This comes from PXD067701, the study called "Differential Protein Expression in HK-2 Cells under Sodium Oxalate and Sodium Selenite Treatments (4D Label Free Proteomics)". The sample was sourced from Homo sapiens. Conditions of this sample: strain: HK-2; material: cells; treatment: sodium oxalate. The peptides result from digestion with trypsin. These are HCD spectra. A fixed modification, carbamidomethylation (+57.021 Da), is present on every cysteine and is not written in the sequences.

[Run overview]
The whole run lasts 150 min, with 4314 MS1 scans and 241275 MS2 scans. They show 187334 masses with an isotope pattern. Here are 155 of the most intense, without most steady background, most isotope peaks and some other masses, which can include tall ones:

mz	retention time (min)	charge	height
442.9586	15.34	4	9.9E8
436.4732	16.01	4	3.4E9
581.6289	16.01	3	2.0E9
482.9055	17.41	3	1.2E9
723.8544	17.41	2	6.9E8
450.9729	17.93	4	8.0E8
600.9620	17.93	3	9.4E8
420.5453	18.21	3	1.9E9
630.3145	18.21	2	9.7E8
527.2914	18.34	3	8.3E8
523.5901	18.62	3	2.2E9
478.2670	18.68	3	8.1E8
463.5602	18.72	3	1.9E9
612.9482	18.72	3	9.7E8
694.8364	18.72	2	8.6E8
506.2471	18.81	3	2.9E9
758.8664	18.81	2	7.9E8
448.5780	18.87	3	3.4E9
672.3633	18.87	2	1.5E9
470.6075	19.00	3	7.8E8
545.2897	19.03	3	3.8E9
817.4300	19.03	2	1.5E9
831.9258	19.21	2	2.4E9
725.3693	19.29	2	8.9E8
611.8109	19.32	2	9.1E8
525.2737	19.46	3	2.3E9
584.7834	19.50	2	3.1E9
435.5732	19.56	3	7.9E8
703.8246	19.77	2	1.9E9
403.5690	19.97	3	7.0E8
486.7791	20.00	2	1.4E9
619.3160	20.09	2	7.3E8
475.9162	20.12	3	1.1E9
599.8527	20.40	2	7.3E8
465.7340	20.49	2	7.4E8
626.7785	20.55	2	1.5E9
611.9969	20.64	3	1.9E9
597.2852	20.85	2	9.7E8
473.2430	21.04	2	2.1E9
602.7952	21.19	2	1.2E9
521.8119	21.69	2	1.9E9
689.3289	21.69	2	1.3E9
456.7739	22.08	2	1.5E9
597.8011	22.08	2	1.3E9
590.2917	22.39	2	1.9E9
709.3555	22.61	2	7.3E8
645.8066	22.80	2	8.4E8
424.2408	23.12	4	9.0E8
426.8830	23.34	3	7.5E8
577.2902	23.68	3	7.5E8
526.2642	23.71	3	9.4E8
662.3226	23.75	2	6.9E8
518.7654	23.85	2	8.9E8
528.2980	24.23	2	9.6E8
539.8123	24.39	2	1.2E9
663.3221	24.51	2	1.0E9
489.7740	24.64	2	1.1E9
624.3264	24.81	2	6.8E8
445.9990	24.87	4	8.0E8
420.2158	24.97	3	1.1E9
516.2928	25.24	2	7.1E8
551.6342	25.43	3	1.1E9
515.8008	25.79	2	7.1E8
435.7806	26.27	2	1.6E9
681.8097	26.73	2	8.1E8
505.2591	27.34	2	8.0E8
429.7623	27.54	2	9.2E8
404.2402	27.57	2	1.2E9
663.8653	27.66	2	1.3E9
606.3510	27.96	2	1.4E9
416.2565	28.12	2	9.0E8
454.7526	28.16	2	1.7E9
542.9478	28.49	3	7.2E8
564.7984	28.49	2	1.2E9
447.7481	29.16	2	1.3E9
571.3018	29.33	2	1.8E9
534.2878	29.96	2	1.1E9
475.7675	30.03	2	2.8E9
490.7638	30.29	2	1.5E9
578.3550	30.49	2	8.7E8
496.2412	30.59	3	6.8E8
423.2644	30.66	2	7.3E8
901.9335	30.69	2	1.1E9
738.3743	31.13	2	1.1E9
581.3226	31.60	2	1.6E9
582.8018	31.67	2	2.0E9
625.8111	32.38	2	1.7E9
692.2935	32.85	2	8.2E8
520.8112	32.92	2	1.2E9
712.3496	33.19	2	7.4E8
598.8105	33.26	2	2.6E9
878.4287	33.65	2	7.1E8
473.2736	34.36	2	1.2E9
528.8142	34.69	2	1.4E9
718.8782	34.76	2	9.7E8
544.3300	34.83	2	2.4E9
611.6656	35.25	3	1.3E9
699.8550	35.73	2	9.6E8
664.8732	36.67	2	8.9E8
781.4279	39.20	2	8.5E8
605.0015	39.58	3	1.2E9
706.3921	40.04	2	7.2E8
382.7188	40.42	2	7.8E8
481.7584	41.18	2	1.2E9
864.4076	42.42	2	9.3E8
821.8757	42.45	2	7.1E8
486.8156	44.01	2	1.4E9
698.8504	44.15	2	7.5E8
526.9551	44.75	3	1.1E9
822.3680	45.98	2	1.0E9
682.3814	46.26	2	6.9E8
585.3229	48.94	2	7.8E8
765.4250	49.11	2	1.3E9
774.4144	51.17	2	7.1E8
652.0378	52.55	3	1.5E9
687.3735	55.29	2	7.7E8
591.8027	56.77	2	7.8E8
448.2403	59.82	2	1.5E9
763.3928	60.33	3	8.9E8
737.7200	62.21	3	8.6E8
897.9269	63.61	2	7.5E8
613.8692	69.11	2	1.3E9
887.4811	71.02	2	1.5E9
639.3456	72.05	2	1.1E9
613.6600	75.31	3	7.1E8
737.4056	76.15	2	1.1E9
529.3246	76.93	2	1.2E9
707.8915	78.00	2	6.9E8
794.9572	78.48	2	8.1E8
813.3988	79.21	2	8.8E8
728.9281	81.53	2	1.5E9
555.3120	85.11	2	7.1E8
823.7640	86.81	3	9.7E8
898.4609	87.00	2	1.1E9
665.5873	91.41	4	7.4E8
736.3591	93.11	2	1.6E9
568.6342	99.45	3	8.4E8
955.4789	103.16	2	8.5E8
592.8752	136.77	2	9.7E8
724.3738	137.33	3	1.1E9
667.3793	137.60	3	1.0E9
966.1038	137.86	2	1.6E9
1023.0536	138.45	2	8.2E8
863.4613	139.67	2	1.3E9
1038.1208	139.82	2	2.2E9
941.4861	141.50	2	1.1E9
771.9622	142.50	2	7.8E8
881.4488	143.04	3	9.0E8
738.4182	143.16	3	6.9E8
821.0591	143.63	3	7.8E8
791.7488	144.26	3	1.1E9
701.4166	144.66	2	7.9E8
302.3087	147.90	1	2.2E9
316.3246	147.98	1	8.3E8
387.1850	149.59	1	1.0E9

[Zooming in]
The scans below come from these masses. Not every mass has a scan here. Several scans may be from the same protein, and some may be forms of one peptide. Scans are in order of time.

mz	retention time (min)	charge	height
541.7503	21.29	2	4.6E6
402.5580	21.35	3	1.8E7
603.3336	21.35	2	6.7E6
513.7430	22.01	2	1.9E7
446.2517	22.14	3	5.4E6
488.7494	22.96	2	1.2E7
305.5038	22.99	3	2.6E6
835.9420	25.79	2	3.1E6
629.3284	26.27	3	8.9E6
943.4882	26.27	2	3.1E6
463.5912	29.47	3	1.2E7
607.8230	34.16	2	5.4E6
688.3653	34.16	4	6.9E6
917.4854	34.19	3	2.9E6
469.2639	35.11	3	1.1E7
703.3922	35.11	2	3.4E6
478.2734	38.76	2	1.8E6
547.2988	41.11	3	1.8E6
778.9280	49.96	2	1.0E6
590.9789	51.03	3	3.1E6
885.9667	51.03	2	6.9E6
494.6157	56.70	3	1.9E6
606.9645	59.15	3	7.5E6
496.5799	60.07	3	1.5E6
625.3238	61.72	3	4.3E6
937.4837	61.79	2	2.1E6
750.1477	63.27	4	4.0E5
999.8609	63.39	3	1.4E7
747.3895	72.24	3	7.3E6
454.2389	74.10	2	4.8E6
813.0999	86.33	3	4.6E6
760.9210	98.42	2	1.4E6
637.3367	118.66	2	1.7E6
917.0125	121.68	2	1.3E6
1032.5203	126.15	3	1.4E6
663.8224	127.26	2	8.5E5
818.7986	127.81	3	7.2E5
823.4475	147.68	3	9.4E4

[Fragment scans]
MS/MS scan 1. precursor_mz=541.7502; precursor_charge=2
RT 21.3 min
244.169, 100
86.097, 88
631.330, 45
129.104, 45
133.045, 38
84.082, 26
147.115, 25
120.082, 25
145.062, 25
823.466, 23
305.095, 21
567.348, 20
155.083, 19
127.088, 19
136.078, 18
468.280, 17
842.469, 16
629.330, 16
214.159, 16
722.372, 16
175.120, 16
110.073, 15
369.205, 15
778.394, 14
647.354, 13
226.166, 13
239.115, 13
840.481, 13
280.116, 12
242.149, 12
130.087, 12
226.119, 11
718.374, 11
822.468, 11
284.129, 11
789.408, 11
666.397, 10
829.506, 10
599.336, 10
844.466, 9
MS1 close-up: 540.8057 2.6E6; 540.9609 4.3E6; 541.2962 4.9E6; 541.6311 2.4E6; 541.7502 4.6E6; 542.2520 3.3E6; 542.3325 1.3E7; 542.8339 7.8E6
Fragment ions: 147.115 (y1 +K), 631.330 (y6), 778.394 (y7 +F), 145.062 (b2 +SG), 305.095 (b3 +C), 129.104 (y1-H2O), 130.087 (y1-NH3), 84.082 (imm(K-NH3)), 120.082 (imm(F)), 133.045 (imm(C(cam)))
Assignment: SGCFPNMAAK, likely
From: Far upstream element-binding protein 3 (FUBP3, Q96I24), if the peptide is right

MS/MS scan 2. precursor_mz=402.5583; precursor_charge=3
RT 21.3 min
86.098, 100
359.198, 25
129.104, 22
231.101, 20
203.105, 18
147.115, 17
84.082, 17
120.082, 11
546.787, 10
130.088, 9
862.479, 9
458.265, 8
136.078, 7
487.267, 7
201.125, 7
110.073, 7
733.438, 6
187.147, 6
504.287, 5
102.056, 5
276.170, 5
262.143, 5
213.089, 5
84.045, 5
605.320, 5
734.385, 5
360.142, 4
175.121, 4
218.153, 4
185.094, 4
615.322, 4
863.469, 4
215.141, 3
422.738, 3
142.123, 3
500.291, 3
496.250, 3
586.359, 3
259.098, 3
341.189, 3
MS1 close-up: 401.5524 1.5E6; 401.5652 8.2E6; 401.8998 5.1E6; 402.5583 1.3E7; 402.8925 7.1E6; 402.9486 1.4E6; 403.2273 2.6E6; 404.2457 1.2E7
Fragment ions: 147.115 (y1 +K), 262.143 (y2 +D), 359.198 (y3 +P), 458.265 (y4 +V), 586.359 (y5 +K), 733.438 (y6 +F), 862.479 (y7 +E), 546.787 (y9++ +TE), 215.141 (b2 +IT), 129.104 (y1-H2O), 130.088 (y1-NH3), 341.189 (y3-H2O), 422.738 (y7-H2O++), 487.267 (y8-H2O++), 187.147 (a2), 185.094 (internal-PD-CO), 203.105 (internal-TE-CO), 213.089 (internal-PD), 231.101 (internal-TE), 259.098 (internal-EE), 360.142 (internal-TEE), 504.287 (internal-EFKV), 84.045 (imm(E-H2O)), 84.082 (imm(K-NH3)), 86.098 (imm(L/I)), 102.056 (imm(E)), 120.082 (imm(F))
Assignment: ITEEFKVPDK, near certain
From: Far upstream element-binding protein 3 (FUBP3, Q96I24)

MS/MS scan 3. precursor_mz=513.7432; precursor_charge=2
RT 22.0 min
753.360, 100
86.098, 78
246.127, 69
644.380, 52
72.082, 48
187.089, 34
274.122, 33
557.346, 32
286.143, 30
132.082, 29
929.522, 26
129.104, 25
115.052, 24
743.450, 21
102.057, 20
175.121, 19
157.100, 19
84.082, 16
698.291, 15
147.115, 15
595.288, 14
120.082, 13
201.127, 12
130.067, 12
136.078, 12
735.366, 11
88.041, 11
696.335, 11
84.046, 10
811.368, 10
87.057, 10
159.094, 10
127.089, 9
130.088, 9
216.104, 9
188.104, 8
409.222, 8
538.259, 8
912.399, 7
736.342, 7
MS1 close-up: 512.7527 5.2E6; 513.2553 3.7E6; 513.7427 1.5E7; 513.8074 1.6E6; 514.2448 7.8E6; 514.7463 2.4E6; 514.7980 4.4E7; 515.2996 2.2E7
Fragment ions: 175.121 (y1 +R), 409.222 (y3 +SF), 538.259 (y4 +E), 595.288 (y5 +G), 696.335 (y6 +T), 753.360 (y7 +G), 274.122 (b2 +SW), 736.342 (y7-NH3), 246.127 (a2), 84.046 (imm(E-H2O)), 102.057 (imm(E)), 120.082 (imm(F)), 159.094 (imm(W))
Assignment: SWGTGESFR, near certain
From: Lamin-B2 (LMNB2, Q03252)

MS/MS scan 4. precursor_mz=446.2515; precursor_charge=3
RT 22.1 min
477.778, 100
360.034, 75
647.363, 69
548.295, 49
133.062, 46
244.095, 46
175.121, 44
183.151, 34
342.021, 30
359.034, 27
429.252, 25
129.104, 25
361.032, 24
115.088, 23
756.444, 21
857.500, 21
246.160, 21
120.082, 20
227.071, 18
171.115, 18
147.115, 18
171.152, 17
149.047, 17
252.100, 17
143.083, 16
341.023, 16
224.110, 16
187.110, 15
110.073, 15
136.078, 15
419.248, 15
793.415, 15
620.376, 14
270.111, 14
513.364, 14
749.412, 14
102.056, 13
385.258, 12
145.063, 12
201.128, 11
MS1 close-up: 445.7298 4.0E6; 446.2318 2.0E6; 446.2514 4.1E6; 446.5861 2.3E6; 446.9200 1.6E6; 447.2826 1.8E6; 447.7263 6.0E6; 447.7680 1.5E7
Fragment ions: 175.121 (y1 +R), 385.258 (y3 +PL), 756.444 (y7), 857.500 (y8 +T), 429.252 (y8++), 477.778 (y9++ +P), 270.111 (b3 +DGP), 252.100 (b3-H2O), 145.063 (a2), 244.095 (internal-GAD)
Assignment: DGPLPTGADKPLR, near certain
From: Far upstream element-binding protein 3 (FUBP3, Q96I24)

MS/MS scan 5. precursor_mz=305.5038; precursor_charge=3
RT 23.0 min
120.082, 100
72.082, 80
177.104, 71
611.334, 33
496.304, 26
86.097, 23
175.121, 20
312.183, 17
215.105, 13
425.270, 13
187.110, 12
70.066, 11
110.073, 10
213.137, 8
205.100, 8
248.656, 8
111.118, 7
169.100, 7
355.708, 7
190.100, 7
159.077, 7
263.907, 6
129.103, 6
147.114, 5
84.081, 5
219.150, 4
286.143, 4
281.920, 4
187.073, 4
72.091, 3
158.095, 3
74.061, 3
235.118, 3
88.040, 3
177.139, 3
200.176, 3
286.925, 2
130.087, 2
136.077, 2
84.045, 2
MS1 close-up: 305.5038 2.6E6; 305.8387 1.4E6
Fragment ions: 175.121 (y1 +R), 312.183 (y2 +H), 425.270 (y3 +L), 213.137 (y3++), 496.304 (y4 +A), 248.656 (y4++), 611.334 (y5 +D), 355.708 (y6++ +V), 205.100 (b2 +GF), 158.095 (y1-NH3), 177.104 (a2), 159.077 (internal-DA-CO), 187.073 (internal-DA), 187.110 (internal-VD-CO), 215.105 (internal-VD), 286.143 (internal-VDA), 72.082 (imm(V)), 86.097 (imm(L/I)), 88.040 (imm(D)), 110.073 (imm(H)), 120.082 (imm(F))
Assignment: GFVDALHR, near certain
From: Far upstream element-binding protein 3 (FUBP3, Q96I24)

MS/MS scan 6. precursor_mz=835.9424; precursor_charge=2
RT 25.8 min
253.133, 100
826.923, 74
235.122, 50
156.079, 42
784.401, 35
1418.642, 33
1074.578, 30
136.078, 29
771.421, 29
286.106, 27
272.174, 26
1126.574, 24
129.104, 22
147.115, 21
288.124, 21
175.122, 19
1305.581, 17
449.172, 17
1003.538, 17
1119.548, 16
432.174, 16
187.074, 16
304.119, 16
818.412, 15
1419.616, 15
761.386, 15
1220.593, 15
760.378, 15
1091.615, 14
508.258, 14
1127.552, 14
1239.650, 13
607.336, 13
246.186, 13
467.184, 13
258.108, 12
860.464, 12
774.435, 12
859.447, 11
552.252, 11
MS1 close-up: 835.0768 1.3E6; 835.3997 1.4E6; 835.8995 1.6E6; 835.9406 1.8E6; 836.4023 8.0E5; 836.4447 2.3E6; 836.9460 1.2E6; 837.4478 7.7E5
Fragment ions: 175.122 (y1 +R), 272.174 (y2 +P), 1091.615 (y9), 771.421 (y13++), 304.119 (b3 +ESS), 467.184 (b4 +Y), 774.435 (y6-NH3), 1074.578 (y9-NH3), 286.106 (b3-H2O), 449.172 (b4-H2O), 136.078 (imm(Y))
Assignment: ESSYIATQYSLRPR, very likely
From: Delta(14)-sterol reductase LBR (LBR, Q14739)

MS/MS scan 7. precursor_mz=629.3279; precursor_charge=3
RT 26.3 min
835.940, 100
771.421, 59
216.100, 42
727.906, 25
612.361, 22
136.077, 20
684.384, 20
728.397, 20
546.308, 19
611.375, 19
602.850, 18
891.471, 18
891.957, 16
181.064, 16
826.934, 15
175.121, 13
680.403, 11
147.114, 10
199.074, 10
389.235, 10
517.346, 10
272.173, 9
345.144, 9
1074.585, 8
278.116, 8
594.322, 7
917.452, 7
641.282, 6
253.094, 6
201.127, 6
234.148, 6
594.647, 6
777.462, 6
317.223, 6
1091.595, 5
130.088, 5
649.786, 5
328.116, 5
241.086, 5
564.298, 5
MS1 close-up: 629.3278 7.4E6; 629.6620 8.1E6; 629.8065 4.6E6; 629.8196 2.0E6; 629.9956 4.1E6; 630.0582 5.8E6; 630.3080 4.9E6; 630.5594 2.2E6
Against scan 6, the neutral mass is about 215.09 Da heavier. The peaks in common include that scan's y1, y2 and y13++.
Fragment ions: 175.121 (y1 +R), 272.173 (y2 +P), 546.308 (y9++), 602.850 (y10++ +I), 684.384 (y11++ +Y), 727.906 (y12++ +S), 771.421 (y13++ +S), 835.940 (y14++ +E), 216.100 (b2 +SQ), 345.144 (b3 +E), 611.375 (y5-NH3), 1074.585 (y9-NH3), 826.934 (y14-H2O++), 199.074 (b2-NH3), 328.116 (b3-NH3), 201.127 (internal-SL), 136.077 (imm(Y))
Assignment: SQESSYIATQYSLRPR, very likely
From: Delta(14)-sterol reductase LBR (LBR, Q14739)

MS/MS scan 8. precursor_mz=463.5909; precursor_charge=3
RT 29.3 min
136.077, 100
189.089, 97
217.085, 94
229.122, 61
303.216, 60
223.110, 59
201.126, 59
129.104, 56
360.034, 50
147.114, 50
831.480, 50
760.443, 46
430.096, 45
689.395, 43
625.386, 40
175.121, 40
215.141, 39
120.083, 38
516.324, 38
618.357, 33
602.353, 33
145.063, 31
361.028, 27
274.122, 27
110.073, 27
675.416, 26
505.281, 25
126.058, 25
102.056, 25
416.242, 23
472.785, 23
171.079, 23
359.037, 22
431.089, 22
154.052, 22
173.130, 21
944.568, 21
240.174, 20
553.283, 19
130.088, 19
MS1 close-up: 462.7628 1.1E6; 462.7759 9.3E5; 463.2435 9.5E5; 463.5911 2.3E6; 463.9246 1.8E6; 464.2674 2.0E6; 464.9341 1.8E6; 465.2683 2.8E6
Fragment ions: 175.121 (y1 +R), 303.216 (y2 +K), 505.281 (y4 +SD), 618.357 (y5 +L), 689.395 (y6 +A), 760.443 (y7 +A), 831.480 (y8 +A), 416.242 (y8++), 944.568 (y9 +L), 472.785 (y9++), 217.085 (b2 +SE), 189.089 (a2), 102.056 (imm(E))
Assignment: SEVELAAALSDKR, near certain
From: Lamin-B2 (LMNB2, Q03252)

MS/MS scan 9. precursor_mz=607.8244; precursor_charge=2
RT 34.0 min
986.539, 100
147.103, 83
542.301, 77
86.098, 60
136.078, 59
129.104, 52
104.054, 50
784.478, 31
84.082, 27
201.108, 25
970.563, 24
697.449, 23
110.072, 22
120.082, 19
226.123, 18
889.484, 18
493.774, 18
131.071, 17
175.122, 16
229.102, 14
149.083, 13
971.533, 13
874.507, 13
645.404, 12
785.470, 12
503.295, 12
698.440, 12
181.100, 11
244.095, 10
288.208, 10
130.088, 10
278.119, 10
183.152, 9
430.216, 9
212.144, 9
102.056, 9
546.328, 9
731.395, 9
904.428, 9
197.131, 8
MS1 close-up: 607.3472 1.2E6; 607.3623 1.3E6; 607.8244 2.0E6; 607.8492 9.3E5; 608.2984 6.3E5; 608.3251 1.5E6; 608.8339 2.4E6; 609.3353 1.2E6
Fragment ions: 175.122 (y1 +R), 503.295 (y4 +QLS), 889.484 (y8), 986.539 (y9 +P), 493.774 (y9++), 542.301 (y10++ +P), 229.102 (b2 +MP), 201.108 (a2), 244.095 (internal-DQ), 86.098 (imm(L/I)), 104.054 (imm(M))
Assignment: MPPSALDQLSR, near certain
From: Ubiquitin recognition factor in ER-associated degradation protein 1 (UFD1, Q92890)

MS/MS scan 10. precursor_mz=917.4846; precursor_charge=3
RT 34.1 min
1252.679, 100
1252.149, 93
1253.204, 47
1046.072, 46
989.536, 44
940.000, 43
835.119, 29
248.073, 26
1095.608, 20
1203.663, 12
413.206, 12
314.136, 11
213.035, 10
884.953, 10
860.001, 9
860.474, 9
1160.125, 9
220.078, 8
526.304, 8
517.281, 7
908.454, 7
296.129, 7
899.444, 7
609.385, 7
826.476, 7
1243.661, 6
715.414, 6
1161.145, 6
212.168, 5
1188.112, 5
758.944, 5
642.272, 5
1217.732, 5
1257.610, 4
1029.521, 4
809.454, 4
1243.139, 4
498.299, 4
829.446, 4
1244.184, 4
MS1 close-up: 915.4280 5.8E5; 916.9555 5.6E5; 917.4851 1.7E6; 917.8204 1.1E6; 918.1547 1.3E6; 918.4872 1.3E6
Fragment ions: 1217.732 (y11), 609.385 (y11++), 715.414 (y13++ +PD), 758.944 (y14++ +S), 809.454 (y15++ +T), 940.000 (y17++ +CT), 989.536 (y18++ +V), 1046.072 (y19++ +L), 1095.608 (y20++ +V), 1160.125 (y21++ +E), 1203.663 (y22++ +S), 1252.149 (y23++ +P), 835.119 (y23+++), 248.073 (b2 +SC), 1243.661 (y23-NH3++), 220.078 (a2), 314.136 (internal-PSE), 413.206 (internal-PSEV)
Assignment: SCPSEVLVCTTSPDRPGPPTRPLVK, very likely
From: Fibronectin type III domain-containing protein 3B (FNDC3B, Q53EP0)

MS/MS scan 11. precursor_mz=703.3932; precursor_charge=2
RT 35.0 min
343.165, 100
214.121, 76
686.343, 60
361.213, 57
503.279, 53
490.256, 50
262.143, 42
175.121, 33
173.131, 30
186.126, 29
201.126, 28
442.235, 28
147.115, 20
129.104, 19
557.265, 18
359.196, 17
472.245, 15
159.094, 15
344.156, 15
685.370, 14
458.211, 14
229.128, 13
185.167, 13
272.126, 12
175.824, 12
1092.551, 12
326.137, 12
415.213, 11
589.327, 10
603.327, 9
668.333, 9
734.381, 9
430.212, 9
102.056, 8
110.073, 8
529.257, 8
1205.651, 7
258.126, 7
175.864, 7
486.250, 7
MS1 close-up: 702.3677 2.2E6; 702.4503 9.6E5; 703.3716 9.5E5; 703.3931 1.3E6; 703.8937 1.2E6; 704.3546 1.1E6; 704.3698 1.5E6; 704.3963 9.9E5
Relative to scan 2, this peptide measures about 200.12 Da heavier. Shared peaks include scan 2's y1, y2 and y3.
Fragment ions: 147.115 (y1 +K), 262.143 (y2 +D), 359.196 (y3 +P), 1092.551 (y9), 1205.651 (y10 +I), 603.327 (y10++), 201.126 (b2 +TV), 129.104 (y1-H2O), 173.131 (a2), 102.056 (imm(E))
Assignment: TVITEEFKVPDK, very likely
From: Far upstream element-binding protein 3 (FUBP3, Q96I24)

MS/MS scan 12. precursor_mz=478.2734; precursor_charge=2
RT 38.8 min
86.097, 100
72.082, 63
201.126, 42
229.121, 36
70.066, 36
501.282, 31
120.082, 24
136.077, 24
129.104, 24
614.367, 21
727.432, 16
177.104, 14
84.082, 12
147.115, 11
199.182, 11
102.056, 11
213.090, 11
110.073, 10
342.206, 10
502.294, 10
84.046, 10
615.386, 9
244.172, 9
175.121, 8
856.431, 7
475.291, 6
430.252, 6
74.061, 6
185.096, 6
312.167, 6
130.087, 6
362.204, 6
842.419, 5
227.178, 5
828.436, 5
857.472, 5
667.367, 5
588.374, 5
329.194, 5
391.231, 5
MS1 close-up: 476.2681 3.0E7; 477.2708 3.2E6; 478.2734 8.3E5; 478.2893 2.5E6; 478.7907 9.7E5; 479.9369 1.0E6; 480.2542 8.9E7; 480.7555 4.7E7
Fragment ions: 147.115 (y1 +K), 362.204 (y3 +TN), 475.291 (y4 +I), 588.374 (y5 +I), 129.104 (y1-H2O), 130.087 (y1-NH3), 177.104 (a2), 74.061 (imm(T)), 84.082 (imm(K-NH3)), 86.097 (imm(L/I)), 120.082 (imm(F)), 136.077 (imm(Y))
Assignment: GFYIITNK, likely
From: Structural maintenance of chromosomes protein 4 (SMC4, Q9NTJ3), if the peptide is right

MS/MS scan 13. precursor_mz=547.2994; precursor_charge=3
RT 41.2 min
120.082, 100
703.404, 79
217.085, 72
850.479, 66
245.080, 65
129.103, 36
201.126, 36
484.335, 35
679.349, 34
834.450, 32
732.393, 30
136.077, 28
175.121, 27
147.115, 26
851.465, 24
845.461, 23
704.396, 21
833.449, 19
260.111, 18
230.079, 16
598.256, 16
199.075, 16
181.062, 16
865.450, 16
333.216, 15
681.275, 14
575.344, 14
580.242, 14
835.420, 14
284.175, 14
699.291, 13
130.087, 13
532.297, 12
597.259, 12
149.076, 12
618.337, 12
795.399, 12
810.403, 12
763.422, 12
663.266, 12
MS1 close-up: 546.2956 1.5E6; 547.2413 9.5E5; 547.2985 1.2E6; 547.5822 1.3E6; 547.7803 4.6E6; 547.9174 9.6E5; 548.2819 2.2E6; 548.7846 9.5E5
Fragment ions: 175.121 (y1 +R), 618.337 (y5), 732.393 (y6 +N), 845.461 (y7 +I), 597.259 (b5), 795.399 (b7 +VV), 580.242 (b5-NH3)
Assignment: QPDQQVVINCAIVR, likely
From: Vasodilator-stimulated phosphoprotein (VASP, P50552), if the peptide is right

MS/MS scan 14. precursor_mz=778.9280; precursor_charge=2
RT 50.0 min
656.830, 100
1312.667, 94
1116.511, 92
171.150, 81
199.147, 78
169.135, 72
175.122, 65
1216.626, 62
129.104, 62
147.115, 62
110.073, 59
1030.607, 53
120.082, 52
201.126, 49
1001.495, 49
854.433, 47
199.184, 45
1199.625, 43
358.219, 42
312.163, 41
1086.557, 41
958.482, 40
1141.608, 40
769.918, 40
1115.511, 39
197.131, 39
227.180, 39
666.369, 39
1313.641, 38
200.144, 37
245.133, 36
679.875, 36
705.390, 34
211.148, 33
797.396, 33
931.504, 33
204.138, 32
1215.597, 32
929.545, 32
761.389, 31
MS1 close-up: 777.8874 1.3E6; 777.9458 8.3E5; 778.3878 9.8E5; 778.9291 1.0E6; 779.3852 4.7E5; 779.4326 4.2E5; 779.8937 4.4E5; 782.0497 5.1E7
Fragment ions: 147.115 (y1 +K), 204.138 (y2 +G), 958.482 (y9), 1086.557 (y10 +Q), 1199.625 (y11 +I), 705.390 (y13++ +PL), 245.133 (b2 +FP), 358.219 (b3 +L), 129.104 (y1-H2O), 769.918 (p-H2O++), 110.073 (imm(H)), 120.082 (imm(F))
Assignment: FPLIQTMHSNLAGK, very likely
From: Polyadenylate-binding protein 4 (PABPC4, Q13310)

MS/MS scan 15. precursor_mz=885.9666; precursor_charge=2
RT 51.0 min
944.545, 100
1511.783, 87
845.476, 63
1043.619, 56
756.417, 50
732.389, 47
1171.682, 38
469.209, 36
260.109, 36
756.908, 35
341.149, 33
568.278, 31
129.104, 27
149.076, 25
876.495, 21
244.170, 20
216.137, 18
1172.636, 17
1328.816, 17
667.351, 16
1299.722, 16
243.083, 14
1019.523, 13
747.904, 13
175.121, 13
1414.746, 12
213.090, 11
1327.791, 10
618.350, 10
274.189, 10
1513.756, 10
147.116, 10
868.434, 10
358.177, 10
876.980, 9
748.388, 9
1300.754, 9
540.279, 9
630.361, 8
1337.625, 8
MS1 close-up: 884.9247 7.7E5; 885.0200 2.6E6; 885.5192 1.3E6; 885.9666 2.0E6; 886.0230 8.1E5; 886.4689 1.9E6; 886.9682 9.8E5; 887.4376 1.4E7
Fragment ions: 175.121 (y1 +R), 274.189 (y2 +V), 618.350 (y5 +CAI), 732.389 (y6 +N), 845.476 (y7 +I), 944.545 (y8 +V), 1043.619 (y9 +V), 1171.682 (y10 +Q), 1299.722 (y11 +Q), 1414.746 (y12 +D), 1511.783 (y13 +P), 756.417 (y13++), 260.109 (b2 +MQ), 747.904 (y13-NH3++), 243.083 (b2-NH3), 213.090 (internal-PD), 341.149 (internal-QPD), 469.209 (internal-QPDQ), 568.278 (internal-PDQQV), 667.351 (internal-PDQQVV)
Assignment: MQPDQQVVINCAIVR, near certain
From: Vasodilator-stimulated phosphoprotein (VASP, P50552)

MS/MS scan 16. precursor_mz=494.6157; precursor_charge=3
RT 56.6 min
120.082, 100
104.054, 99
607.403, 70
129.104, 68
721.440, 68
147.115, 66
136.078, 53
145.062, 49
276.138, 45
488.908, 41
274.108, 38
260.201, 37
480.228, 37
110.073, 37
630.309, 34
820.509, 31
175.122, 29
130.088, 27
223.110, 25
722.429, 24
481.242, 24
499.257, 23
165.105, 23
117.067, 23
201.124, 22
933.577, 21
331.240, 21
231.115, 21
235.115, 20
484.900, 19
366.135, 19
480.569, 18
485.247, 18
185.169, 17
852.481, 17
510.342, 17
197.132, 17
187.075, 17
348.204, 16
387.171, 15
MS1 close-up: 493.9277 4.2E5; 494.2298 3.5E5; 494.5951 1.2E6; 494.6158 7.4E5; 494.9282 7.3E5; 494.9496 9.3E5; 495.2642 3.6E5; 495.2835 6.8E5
Fragment ions: 147.115 (y1 +K), 260.201 (y2 +L), 510.342 (y4 +HL), 607.403 (y5 +P), 721.440 (y6 +N), 820.509 (y7 +V), 933.577 (y8 +I), 145.062 (b2 +SG), 274.108 (b3 +E), 129.104 (y1-H2O), 130.088 (y1-NH3), 117.067 (a2), 187.075 (internal-GE), 276.138 (internal-FQ), 348.204 (internal-PHL), 110.073 (imm(H)), 120.082 (imm(F))
Assignment: SGEFQIVNPHLLK, near certain
From: Ribonucleoside-diphosphate reductase large subunit (RRM1, P23921)

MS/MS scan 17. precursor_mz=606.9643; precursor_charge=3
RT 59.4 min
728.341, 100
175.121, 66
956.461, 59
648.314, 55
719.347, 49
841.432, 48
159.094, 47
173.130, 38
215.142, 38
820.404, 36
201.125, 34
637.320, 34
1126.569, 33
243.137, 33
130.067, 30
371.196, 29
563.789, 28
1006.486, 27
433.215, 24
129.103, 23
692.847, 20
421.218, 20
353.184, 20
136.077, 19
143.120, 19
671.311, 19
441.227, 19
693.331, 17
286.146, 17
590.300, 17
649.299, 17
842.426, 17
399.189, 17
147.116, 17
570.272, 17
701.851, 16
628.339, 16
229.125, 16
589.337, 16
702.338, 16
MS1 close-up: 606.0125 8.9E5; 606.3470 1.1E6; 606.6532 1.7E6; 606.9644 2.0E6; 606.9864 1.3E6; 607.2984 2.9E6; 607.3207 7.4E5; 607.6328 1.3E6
Fragment ions: -
Assignment: unknown

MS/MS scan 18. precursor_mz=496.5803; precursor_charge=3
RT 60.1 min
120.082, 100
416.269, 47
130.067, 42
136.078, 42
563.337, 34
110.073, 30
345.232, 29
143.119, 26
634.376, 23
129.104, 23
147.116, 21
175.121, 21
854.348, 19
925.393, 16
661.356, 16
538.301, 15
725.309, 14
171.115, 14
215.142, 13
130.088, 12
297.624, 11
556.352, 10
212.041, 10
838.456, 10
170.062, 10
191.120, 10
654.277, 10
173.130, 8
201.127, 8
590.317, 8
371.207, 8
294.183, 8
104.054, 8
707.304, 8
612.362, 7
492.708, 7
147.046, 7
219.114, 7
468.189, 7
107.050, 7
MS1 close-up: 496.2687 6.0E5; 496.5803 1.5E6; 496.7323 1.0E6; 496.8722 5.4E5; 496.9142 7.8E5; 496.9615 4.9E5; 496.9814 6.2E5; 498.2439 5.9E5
Fragment ions: 175.121 (y1 +R), 345.232 (y3 +GI), 416.269 (y4 +A), 563.337 (y5 +F), 634.376 (y6 +A), 468.189 (b5), 654.277 (b6 +W), 725.309 (b7 +A), 854.348 (b8 +E), 925.393 (b9 +A), 707.304 (b7-H2O), 143.119 (internal-GI-CO), 171.115 (internal-GI), 191.120 (internal-AF-CO), 219.114 (internal-AF), 110.073 (imm(H)), 120.082 (imm(F))
Assignment: DTGHGWAEAFAGIR, very likely
From: Acyl-protein thioesterase 1 (LYPLA1, O75608)

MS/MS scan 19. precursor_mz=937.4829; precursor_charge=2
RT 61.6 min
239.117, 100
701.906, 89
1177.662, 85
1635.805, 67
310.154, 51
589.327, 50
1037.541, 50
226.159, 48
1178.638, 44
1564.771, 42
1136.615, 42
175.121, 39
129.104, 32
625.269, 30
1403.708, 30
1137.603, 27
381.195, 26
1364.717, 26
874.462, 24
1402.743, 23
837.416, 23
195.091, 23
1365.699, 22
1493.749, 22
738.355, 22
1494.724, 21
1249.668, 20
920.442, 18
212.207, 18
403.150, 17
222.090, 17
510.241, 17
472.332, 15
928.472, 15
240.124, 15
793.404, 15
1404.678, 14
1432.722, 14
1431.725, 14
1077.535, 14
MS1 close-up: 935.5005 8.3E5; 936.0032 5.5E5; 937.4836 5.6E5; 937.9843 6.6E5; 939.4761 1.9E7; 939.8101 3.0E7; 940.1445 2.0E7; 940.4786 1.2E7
Fragment ions: 175.121 (y1 +R), 874.462 (y7), 1037.541 (y8 +Y), 1136.615 (y9 +V), 1249.668 (y10 +I), 1364.717 (y11 +D), 1493.749 (y12 +E), 1564.771 (y13 +A), 1635.805 (y14 +A), 239.117 (b2 +TH), 310.154 (b3 +A), 381.195 (b4 +A), 510.241 (b5 +E), 625.269 (b6 +D), 738.355 (b7 +I), 837.416 (b8 +V), 928.472 (p-H2O++)
Assignment: THAAEDIVYTLQLEDR, near certain
From: Fibronectin type III domain-containing protein 3B (FNDC3B, Q53EP0)

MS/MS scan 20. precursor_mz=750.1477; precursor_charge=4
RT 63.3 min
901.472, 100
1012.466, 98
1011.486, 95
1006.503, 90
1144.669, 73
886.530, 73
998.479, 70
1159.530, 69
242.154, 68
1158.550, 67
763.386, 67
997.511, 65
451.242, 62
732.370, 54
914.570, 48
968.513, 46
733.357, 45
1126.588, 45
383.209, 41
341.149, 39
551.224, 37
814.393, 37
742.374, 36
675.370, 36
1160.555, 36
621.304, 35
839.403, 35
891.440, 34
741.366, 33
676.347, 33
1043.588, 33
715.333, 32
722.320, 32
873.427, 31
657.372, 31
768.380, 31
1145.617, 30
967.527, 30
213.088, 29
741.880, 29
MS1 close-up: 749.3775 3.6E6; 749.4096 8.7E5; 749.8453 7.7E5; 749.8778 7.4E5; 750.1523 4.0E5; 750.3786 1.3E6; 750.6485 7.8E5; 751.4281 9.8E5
Fragment ions: 675.370 (y6), 901.472 (y8 +PE), 451.242 (y8++), 1006.503 (y18++), 242.154 (b2 +IQ), 873.427 (b9), 657.372 (y6-H2O), 997.511 (y18-H2O++), 1126.588 (y21-NH3++), 968.513 (b10-H2O), 676.347 (b13-NH3++), 383.209 (internal-PER)
Assignment: IQIASESSGIPERPCVLTGTPESIEQAK, toss-up
From: Far upstream element-binding protein 3 (FUBP3, Q96I24), if the peptide is right

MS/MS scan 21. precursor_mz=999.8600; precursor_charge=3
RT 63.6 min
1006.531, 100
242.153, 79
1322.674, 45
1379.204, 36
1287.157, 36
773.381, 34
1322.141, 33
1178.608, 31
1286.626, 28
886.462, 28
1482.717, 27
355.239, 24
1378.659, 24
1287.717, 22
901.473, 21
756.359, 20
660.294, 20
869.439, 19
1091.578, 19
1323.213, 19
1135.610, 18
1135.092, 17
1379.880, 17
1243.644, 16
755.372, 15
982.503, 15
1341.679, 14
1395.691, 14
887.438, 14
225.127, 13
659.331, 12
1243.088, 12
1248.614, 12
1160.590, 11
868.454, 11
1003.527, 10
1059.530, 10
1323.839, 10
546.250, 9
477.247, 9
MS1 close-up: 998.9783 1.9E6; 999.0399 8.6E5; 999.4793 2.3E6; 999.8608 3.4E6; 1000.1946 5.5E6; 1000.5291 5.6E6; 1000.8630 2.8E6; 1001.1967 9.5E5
Fragment ions: 901.473 (y8), 1059.530 (y10 +GT), 1160.590 (y11 +T), 1006.531 (y18++), 1091.578 (y20++ +GI), 1135.092 (y21++ +S), 1178.608 (y22++ +S), 1286.626 (y24++ +SE), 242.153 (b2 +IQ), 355.239 (b3 +I), 225.127 (b2-NH3)
Assignment: IQIASESSGIPERPCVLTGTPESIEQAK, very likely
From: Far upstream element-binding protein 3 (FUBP3, Q96I24)

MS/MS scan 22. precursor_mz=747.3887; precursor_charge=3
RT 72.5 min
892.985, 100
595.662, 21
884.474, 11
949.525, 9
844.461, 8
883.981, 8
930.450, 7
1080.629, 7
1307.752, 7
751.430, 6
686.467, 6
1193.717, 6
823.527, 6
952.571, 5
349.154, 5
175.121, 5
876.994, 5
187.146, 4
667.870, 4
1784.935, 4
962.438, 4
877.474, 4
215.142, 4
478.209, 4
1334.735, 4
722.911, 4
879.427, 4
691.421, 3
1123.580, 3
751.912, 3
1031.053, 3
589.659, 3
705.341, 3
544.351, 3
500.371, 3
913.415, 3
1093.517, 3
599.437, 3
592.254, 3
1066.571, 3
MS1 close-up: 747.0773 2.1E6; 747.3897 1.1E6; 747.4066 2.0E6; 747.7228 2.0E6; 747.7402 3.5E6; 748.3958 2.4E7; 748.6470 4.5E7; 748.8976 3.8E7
Fragment ions: 175.121 (y1 +R)
Assignment: AAAAAAEAGDIPIYICHQELR, toss-up or QQDAPKPTPAACRCSGLARR, long shot
The evidence is split between these peptides.
From: Calcitonin receptor (CALCR, P30988), if the peptide is right

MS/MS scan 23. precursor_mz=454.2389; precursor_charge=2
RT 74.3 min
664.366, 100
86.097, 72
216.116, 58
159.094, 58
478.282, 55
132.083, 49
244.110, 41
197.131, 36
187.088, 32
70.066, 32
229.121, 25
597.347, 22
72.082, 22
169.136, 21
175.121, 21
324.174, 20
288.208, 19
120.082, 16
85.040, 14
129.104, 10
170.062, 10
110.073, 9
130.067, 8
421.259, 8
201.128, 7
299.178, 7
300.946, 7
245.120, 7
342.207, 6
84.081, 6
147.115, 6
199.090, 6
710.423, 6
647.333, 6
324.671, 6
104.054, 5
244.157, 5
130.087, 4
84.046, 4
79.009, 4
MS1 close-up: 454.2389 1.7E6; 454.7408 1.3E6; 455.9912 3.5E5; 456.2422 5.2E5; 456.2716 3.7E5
Fragment ions: 175.121 (y1 +R), 421.259 (y3 +FV), 478.282 (y4 +G), 664.366 (y5 +W), 244.110 (b2 +GW), 647.333 (y5-NH3), 324.174 (y5-NH3++), 216.116 (a2), 72.082 (imm(V)), 120.082 (imm(F)), 159.094 (imm(W))
Assignment: GWWGFVR, very likely
From: Delta(14)-sterol reductase LBR (LBR, Q14739)

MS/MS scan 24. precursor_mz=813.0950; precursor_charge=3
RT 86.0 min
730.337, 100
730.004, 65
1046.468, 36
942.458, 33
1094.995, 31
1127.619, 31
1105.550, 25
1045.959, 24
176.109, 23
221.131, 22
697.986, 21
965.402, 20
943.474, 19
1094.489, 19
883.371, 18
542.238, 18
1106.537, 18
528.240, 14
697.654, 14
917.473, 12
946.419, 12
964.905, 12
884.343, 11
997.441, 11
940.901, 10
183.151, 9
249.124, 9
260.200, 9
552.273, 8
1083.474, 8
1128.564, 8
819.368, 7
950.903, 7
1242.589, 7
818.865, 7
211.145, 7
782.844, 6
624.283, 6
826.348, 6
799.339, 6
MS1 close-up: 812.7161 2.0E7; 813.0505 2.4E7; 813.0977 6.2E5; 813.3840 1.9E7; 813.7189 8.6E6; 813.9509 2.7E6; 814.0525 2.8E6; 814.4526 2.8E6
Fragment ions: -
Assignment: no peptide assigned

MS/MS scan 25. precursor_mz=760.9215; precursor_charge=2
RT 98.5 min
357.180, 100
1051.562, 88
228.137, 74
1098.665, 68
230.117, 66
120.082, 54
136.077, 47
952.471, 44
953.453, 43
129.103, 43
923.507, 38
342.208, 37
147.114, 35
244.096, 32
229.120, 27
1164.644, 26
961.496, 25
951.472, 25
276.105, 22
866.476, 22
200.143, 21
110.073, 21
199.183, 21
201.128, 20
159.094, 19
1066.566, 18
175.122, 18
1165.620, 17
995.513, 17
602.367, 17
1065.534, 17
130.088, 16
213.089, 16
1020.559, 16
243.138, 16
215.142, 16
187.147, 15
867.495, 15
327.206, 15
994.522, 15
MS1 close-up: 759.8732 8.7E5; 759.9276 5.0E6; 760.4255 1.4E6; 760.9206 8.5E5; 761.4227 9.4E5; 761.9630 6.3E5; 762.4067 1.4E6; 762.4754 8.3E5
Fragment ions: 147.114 (y1 +K), 866.476 (y7), 923.507 (y8 +G), 994.522 (y9 +A), 1051.562 (y10 +G), 1164.644 (y11 +I), 228.137 (b2 +IN), 357.180 (b3 +E), 129.103 (y1-H2O), 130.088 (y1-NH3), 200.143 (a2), 120.082 (imm(F))
Assignment: INEIGAGPFSQFIK, near certain
From: Fibronectin type III domain-containing protein 3B (FNDC3B, Q53EP0)

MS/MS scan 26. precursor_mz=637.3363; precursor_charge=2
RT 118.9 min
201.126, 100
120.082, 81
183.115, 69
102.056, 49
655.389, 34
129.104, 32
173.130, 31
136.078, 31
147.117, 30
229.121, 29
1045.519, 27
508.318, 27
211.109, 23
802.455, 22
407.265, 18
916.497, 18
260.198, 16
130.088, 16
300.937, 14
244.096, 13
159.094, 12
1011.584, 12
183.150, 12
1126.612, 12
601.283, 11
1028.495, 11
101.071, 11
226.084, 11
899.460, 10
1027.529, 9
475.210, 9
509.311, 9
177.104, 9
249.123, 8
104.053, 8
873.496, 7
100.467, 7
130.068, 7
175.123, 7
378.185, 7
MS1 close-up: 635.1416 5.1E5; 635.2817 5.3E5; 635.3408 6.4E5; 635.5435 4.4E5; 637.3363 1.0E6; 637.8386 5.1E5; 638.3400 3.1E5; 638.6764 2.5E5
Fragment ions: 260.198 (y2 +LK), 407.265 (y3 +F), 508.318 (y4 +T), 655.389 (y5 +F), 802.455 (y6 +F), 916.497 (y7 +N), 1045.519 (y8 +E), 229.121 (b2 +EV), 129.104 (y1-H2O), 130.088 (y1-NH3), 899.460 (y7-NH3), 1027.529 (y8-H2O), 1028.495 (y8-NH3), 1126.612 (y9-H2O), 211.109 (b2-H2O), 102.056 (a1), 201.126 (a2), 226.084 (internal-EN-H2O), 244.096 (internal-EN), 249.123 (internal-FT), 120.082 (imm(F))
Assignment: EVENFFTFLK, near certain
From: Calcium uptake protein 1, mitochondrial (MICU1, Q9BPX6)

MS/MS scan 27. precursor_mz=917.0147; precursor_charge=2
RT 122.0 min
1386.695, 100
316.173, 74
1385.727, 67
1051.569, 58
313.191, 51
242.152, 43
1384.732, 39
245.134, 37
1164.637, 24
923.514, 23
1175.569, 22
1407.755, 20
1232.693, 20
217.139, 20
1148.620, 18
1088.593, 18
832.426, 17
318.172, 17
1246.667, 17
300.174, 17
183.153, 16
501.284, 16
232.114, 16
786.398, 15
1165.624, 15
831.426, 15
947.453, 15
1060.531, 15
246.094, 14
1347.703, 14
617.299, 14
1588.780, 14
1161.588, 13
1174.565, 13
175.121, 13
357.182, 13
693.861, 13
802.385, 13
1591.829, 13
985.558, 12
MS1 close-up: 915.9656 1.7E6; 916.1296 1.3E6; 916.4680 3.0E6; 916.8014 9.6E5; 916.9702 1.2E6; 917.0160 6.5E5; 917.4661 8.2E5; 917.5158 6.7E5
Against scan 25, this peptide measures about 312.19 Da heavier. Recurring here: that scan's y8, y10 and y11.
Fragment ions: 923.514 (y8), 1051.569 (y10 +GA), 1164.637 (y11 +I), 1407.755 (y13 +NE), 1591.829 (y15 +AI), 242.152 (b2 +IQ), 313.191 (b3 +A), 357.182 (internal-INE)
Assignment: IQAINEIGAGPFSQFIK, very likely
From: Fibronectin type III domain-containing protein 3B (FNDC3B, Q53EP0)
Likely also present: MLAMPIDLDTLSPEER (2+), giving 175.121 (y1), 245.134 (b2), 316.173 (b3), 617.299 (y5), 831.426 (y7), 1174.565 (y10)

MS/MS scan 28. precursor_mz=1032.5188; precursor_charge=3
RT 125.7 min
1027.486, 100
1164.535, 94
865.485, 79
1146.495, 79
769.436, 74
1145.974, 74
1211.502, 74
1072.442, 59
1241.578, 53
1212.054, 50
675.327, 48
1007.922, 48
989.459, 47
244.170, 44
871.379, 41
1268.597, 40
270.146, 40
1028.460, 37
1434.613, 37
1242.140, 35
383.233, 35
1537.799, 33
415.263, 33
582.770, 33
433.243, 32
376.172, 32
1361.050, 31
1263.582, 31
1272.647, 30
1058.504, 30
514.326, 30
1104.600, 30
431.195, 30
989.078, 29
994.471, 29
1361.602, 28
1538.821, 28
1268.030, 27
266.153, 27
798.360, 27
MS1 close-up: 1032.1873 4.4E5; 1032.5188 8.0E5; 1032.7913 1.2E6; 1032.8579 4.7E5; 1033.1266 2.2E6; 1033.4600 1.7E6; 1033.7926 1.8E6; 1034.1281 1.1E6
Fragment ions: -
Assignment: no reliable match

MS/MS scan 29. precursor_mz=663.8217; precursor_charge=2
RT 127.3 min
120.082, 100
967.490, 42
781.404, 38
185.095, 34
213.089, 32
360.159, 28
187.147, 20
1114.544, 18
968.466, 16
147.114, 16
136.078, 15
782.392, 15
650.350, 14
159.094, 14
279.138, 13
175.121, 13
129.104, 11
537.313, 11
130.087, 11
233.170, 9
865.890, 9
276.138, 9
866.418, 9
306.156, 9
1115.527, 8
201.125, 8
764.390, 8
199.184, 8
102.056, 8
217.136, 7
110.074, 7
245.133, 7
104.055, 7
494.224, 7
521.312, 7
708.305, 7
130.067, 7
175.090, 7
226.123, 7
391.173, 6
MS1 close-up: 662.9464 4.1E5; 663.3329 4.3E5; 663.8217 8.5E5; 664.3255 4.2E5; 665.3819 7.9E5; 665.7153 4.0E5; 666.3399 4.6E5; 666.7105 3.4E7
Fragment ions: 147.114 (y1 +K), 521.312 (y4 +NFI), 650.350 (y5 +E), 781.404 (y6 +M), 967.490 (y7 +W), 1114.544 (y8 +F), 213.089 (b2 +DP), 360.159 (b3 +F), 129.104 (y1-H2O), 130.087 (y1-NH3), 185.095 (a2), 217.136 (internal-PF-CO), 245.133 (internal-PF), 102.056 (imm(E)), 104.055 (imm(M)), 120.082 (imm(F)), 159.094 (imm(W))
Assignment: DPFWMENFIK, near certain
From: Dyslexia-associated protein KIAA0319-like protein (KIAA0319L, Q8IZA0)

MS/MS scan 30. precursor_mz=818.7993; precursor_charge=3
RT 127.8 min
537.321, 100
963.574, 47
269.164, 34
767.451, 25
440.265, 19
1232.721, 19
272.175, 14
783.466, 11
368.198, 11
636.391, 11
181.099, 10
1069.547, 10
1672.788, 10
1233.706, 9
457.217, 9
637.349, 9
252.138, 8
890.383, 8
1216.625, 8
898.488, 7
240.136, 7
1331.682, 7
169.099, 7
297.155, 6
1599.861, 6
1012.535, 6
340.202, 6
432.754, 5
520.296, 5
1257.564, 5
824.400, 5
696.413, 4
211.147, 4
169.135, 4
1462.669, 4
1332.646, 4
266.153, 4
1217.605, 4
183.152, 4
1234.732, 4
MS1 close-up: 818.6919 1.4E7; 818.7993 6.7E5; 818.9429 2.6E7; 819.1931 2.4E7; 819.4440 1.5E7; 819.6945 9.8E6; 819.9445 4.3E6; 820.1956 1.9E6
Fragment ions: -
Assignment: no confident match

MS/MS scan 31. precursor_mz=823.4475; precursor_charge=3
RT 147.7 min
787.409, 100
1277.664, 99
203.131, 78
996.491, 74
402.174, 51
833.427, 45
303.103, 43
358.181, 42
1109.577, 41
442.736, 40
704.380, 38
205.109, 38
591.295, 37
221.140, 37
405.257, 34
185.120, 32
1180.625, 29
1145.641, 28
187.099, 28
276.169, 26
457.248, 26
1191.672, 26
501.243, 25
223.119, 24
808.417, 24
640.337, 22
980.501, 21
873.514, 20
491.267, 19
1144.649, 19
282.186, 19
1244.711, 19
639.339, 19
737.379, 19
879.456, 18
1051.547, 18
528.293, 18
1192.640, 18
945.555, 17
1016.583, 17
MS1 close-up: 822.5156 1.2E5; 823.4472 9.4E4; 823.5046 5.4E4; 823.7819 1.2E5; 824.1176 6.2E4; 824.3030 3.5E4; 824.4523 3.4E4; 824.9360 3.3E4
Fragment ions: 276.169 (y2 +TR), 591.295 (y4 +WE), 704.380 (y5 +L), 833.427 (y6 +E), 996.491 (y7 +Y), 1109.577 (y8 +L), 1180.625 (y9 +A), 1277.664 (y10 +P), 639.339 (y10++), 640.337 (b6), 787.409 (b7 +F), 282.186 (internal-LPA), 405.257 (internal-PPPL)
Assignment: DPSLLNFPPPLPALYELWETR, very likely
From: Delta(14)-sterol reductase LBR (LBR, Q14739)

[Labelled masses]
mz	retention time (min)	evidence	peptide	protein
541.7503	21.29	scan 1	SGCFPNMAAK (uncertain)	FUBP3, if the peptide is right
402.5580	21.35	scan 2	ITEEFKVPDK	FUBP3
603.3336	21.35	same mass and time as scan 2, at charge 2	ITEEFKVPDK	FUBP3
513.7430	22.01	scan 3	SWGTGESFR	LMNB2
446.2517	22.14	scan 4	DGPLPTGADKPLR	FUBP3
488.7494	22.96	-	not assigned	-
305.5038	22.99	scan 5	GFVDALHR	FUBP3
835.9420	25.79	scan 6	ESSYIATQYSLRPR	LBR
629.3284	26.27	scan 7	SQESSYIATQYSLRPR	LBR
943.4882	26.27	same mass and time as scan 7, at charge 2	SQESSYIATQYSLRPR	LBR
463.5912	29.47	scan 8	SEVELAAALSDKR	LMNB2
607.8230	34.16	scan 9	MPPSALDQLSR	UFD1
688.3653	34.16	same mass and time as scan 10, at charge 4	SCPSEVLVCTTSPDRPGPPTRPLVK	FNDC3B
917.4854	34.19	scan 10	SCPSEVLVCTTSPDRPGPPTRPLVK	FNDC3B
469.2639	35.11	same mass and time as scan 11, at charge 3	TVITEEFKVPDK	FUBP3
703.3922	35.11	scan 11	TVITEEFKVPDK	FUBP3
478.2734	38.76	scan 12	GFYIITNK (uncertain)	SMC4, if the peptide is right
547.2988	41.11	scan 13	QPDQQVVINCAIVR (uncertain)	VASP, if the peptide is right
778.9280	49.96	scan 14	FPLIQTMHSNLAGK	PABPC4
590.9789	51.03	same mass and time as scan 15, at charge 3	MQPDQQVVINCAIVR	VASP
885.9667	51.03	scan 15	MQPDQQVVINCAIVR	VASP
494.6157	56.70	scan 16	SGEFQIVNPHLLK	RRM1
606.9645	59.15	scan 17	not assigned	-
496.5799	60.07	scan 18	DTGHGWAEAFAGIR	LYPLA1
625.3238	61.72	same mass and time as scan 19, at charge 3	THAAEDIVYTLQLEDR	FNDC3B
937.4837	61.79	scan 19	THAAEDIVYTLQLEDR	FNDC3B
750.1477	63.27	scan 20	IQIASESSGIPERPCVLTGTPESIEQAK (uncertain)	FUBP3, if the peptide is right
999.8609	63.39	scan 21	IQIASESSGIPERPCVLTGTPESIEQAK	FUBP3
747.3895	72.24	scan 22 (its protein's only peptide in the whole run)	AAAAAAEAGDIPIYICHQELR (uncertain)	CALCR, if the peptide is right (rests on one peptide)
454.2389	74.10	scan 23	GWWGFVR	LBR
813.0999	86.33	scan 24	not assigned	-
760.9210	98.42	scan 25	INEIGAGPFSQFIK	FNDC3B
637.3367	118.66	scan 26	EVENFFTFLK	MICU1
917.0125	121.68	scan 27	IQAINEIGAGPFSQFIK	FNDC3B
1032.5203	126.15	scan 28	not assigned	-
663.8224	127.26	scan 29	DPFWMENFIK	KIAA0319L
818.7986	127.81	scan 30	not assigned	-
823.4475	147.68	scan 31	DPSLLNFPPPLPALYELWETR	LBR

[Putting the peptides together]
- Scans 2, 4, 5, 11 and 21: 5 peptides of Far upstream element-binding protein 3 (FUBP3, Q96I24). These scans cover residues 18-25, 76-87, 111-138 and 201-213 of its 572 residues. Scans 1 and 20 may belong here too.
- Scans 3 and 8: 2 peptides of Lamin-B2 (LMNB2, Q03252). These scans cover residues 159-171 and 553-561 of its 620 residues.
- Scans 6, 7, 23 and 31: 4 peptides of Delta(14)-sterol reductase LBR (LBR, Q14739). These scans cover residues 156-171, 237-257 and 538-544 of its 615 residues.
- Scans 10, 19, 25 and 27: 4 peptides of Fibronectin type III domain-containing protein 3B (FNDC3B, Q53EP0). These scans cover residues 557-581, 935-951 and 985-1000 of its 1204 residues.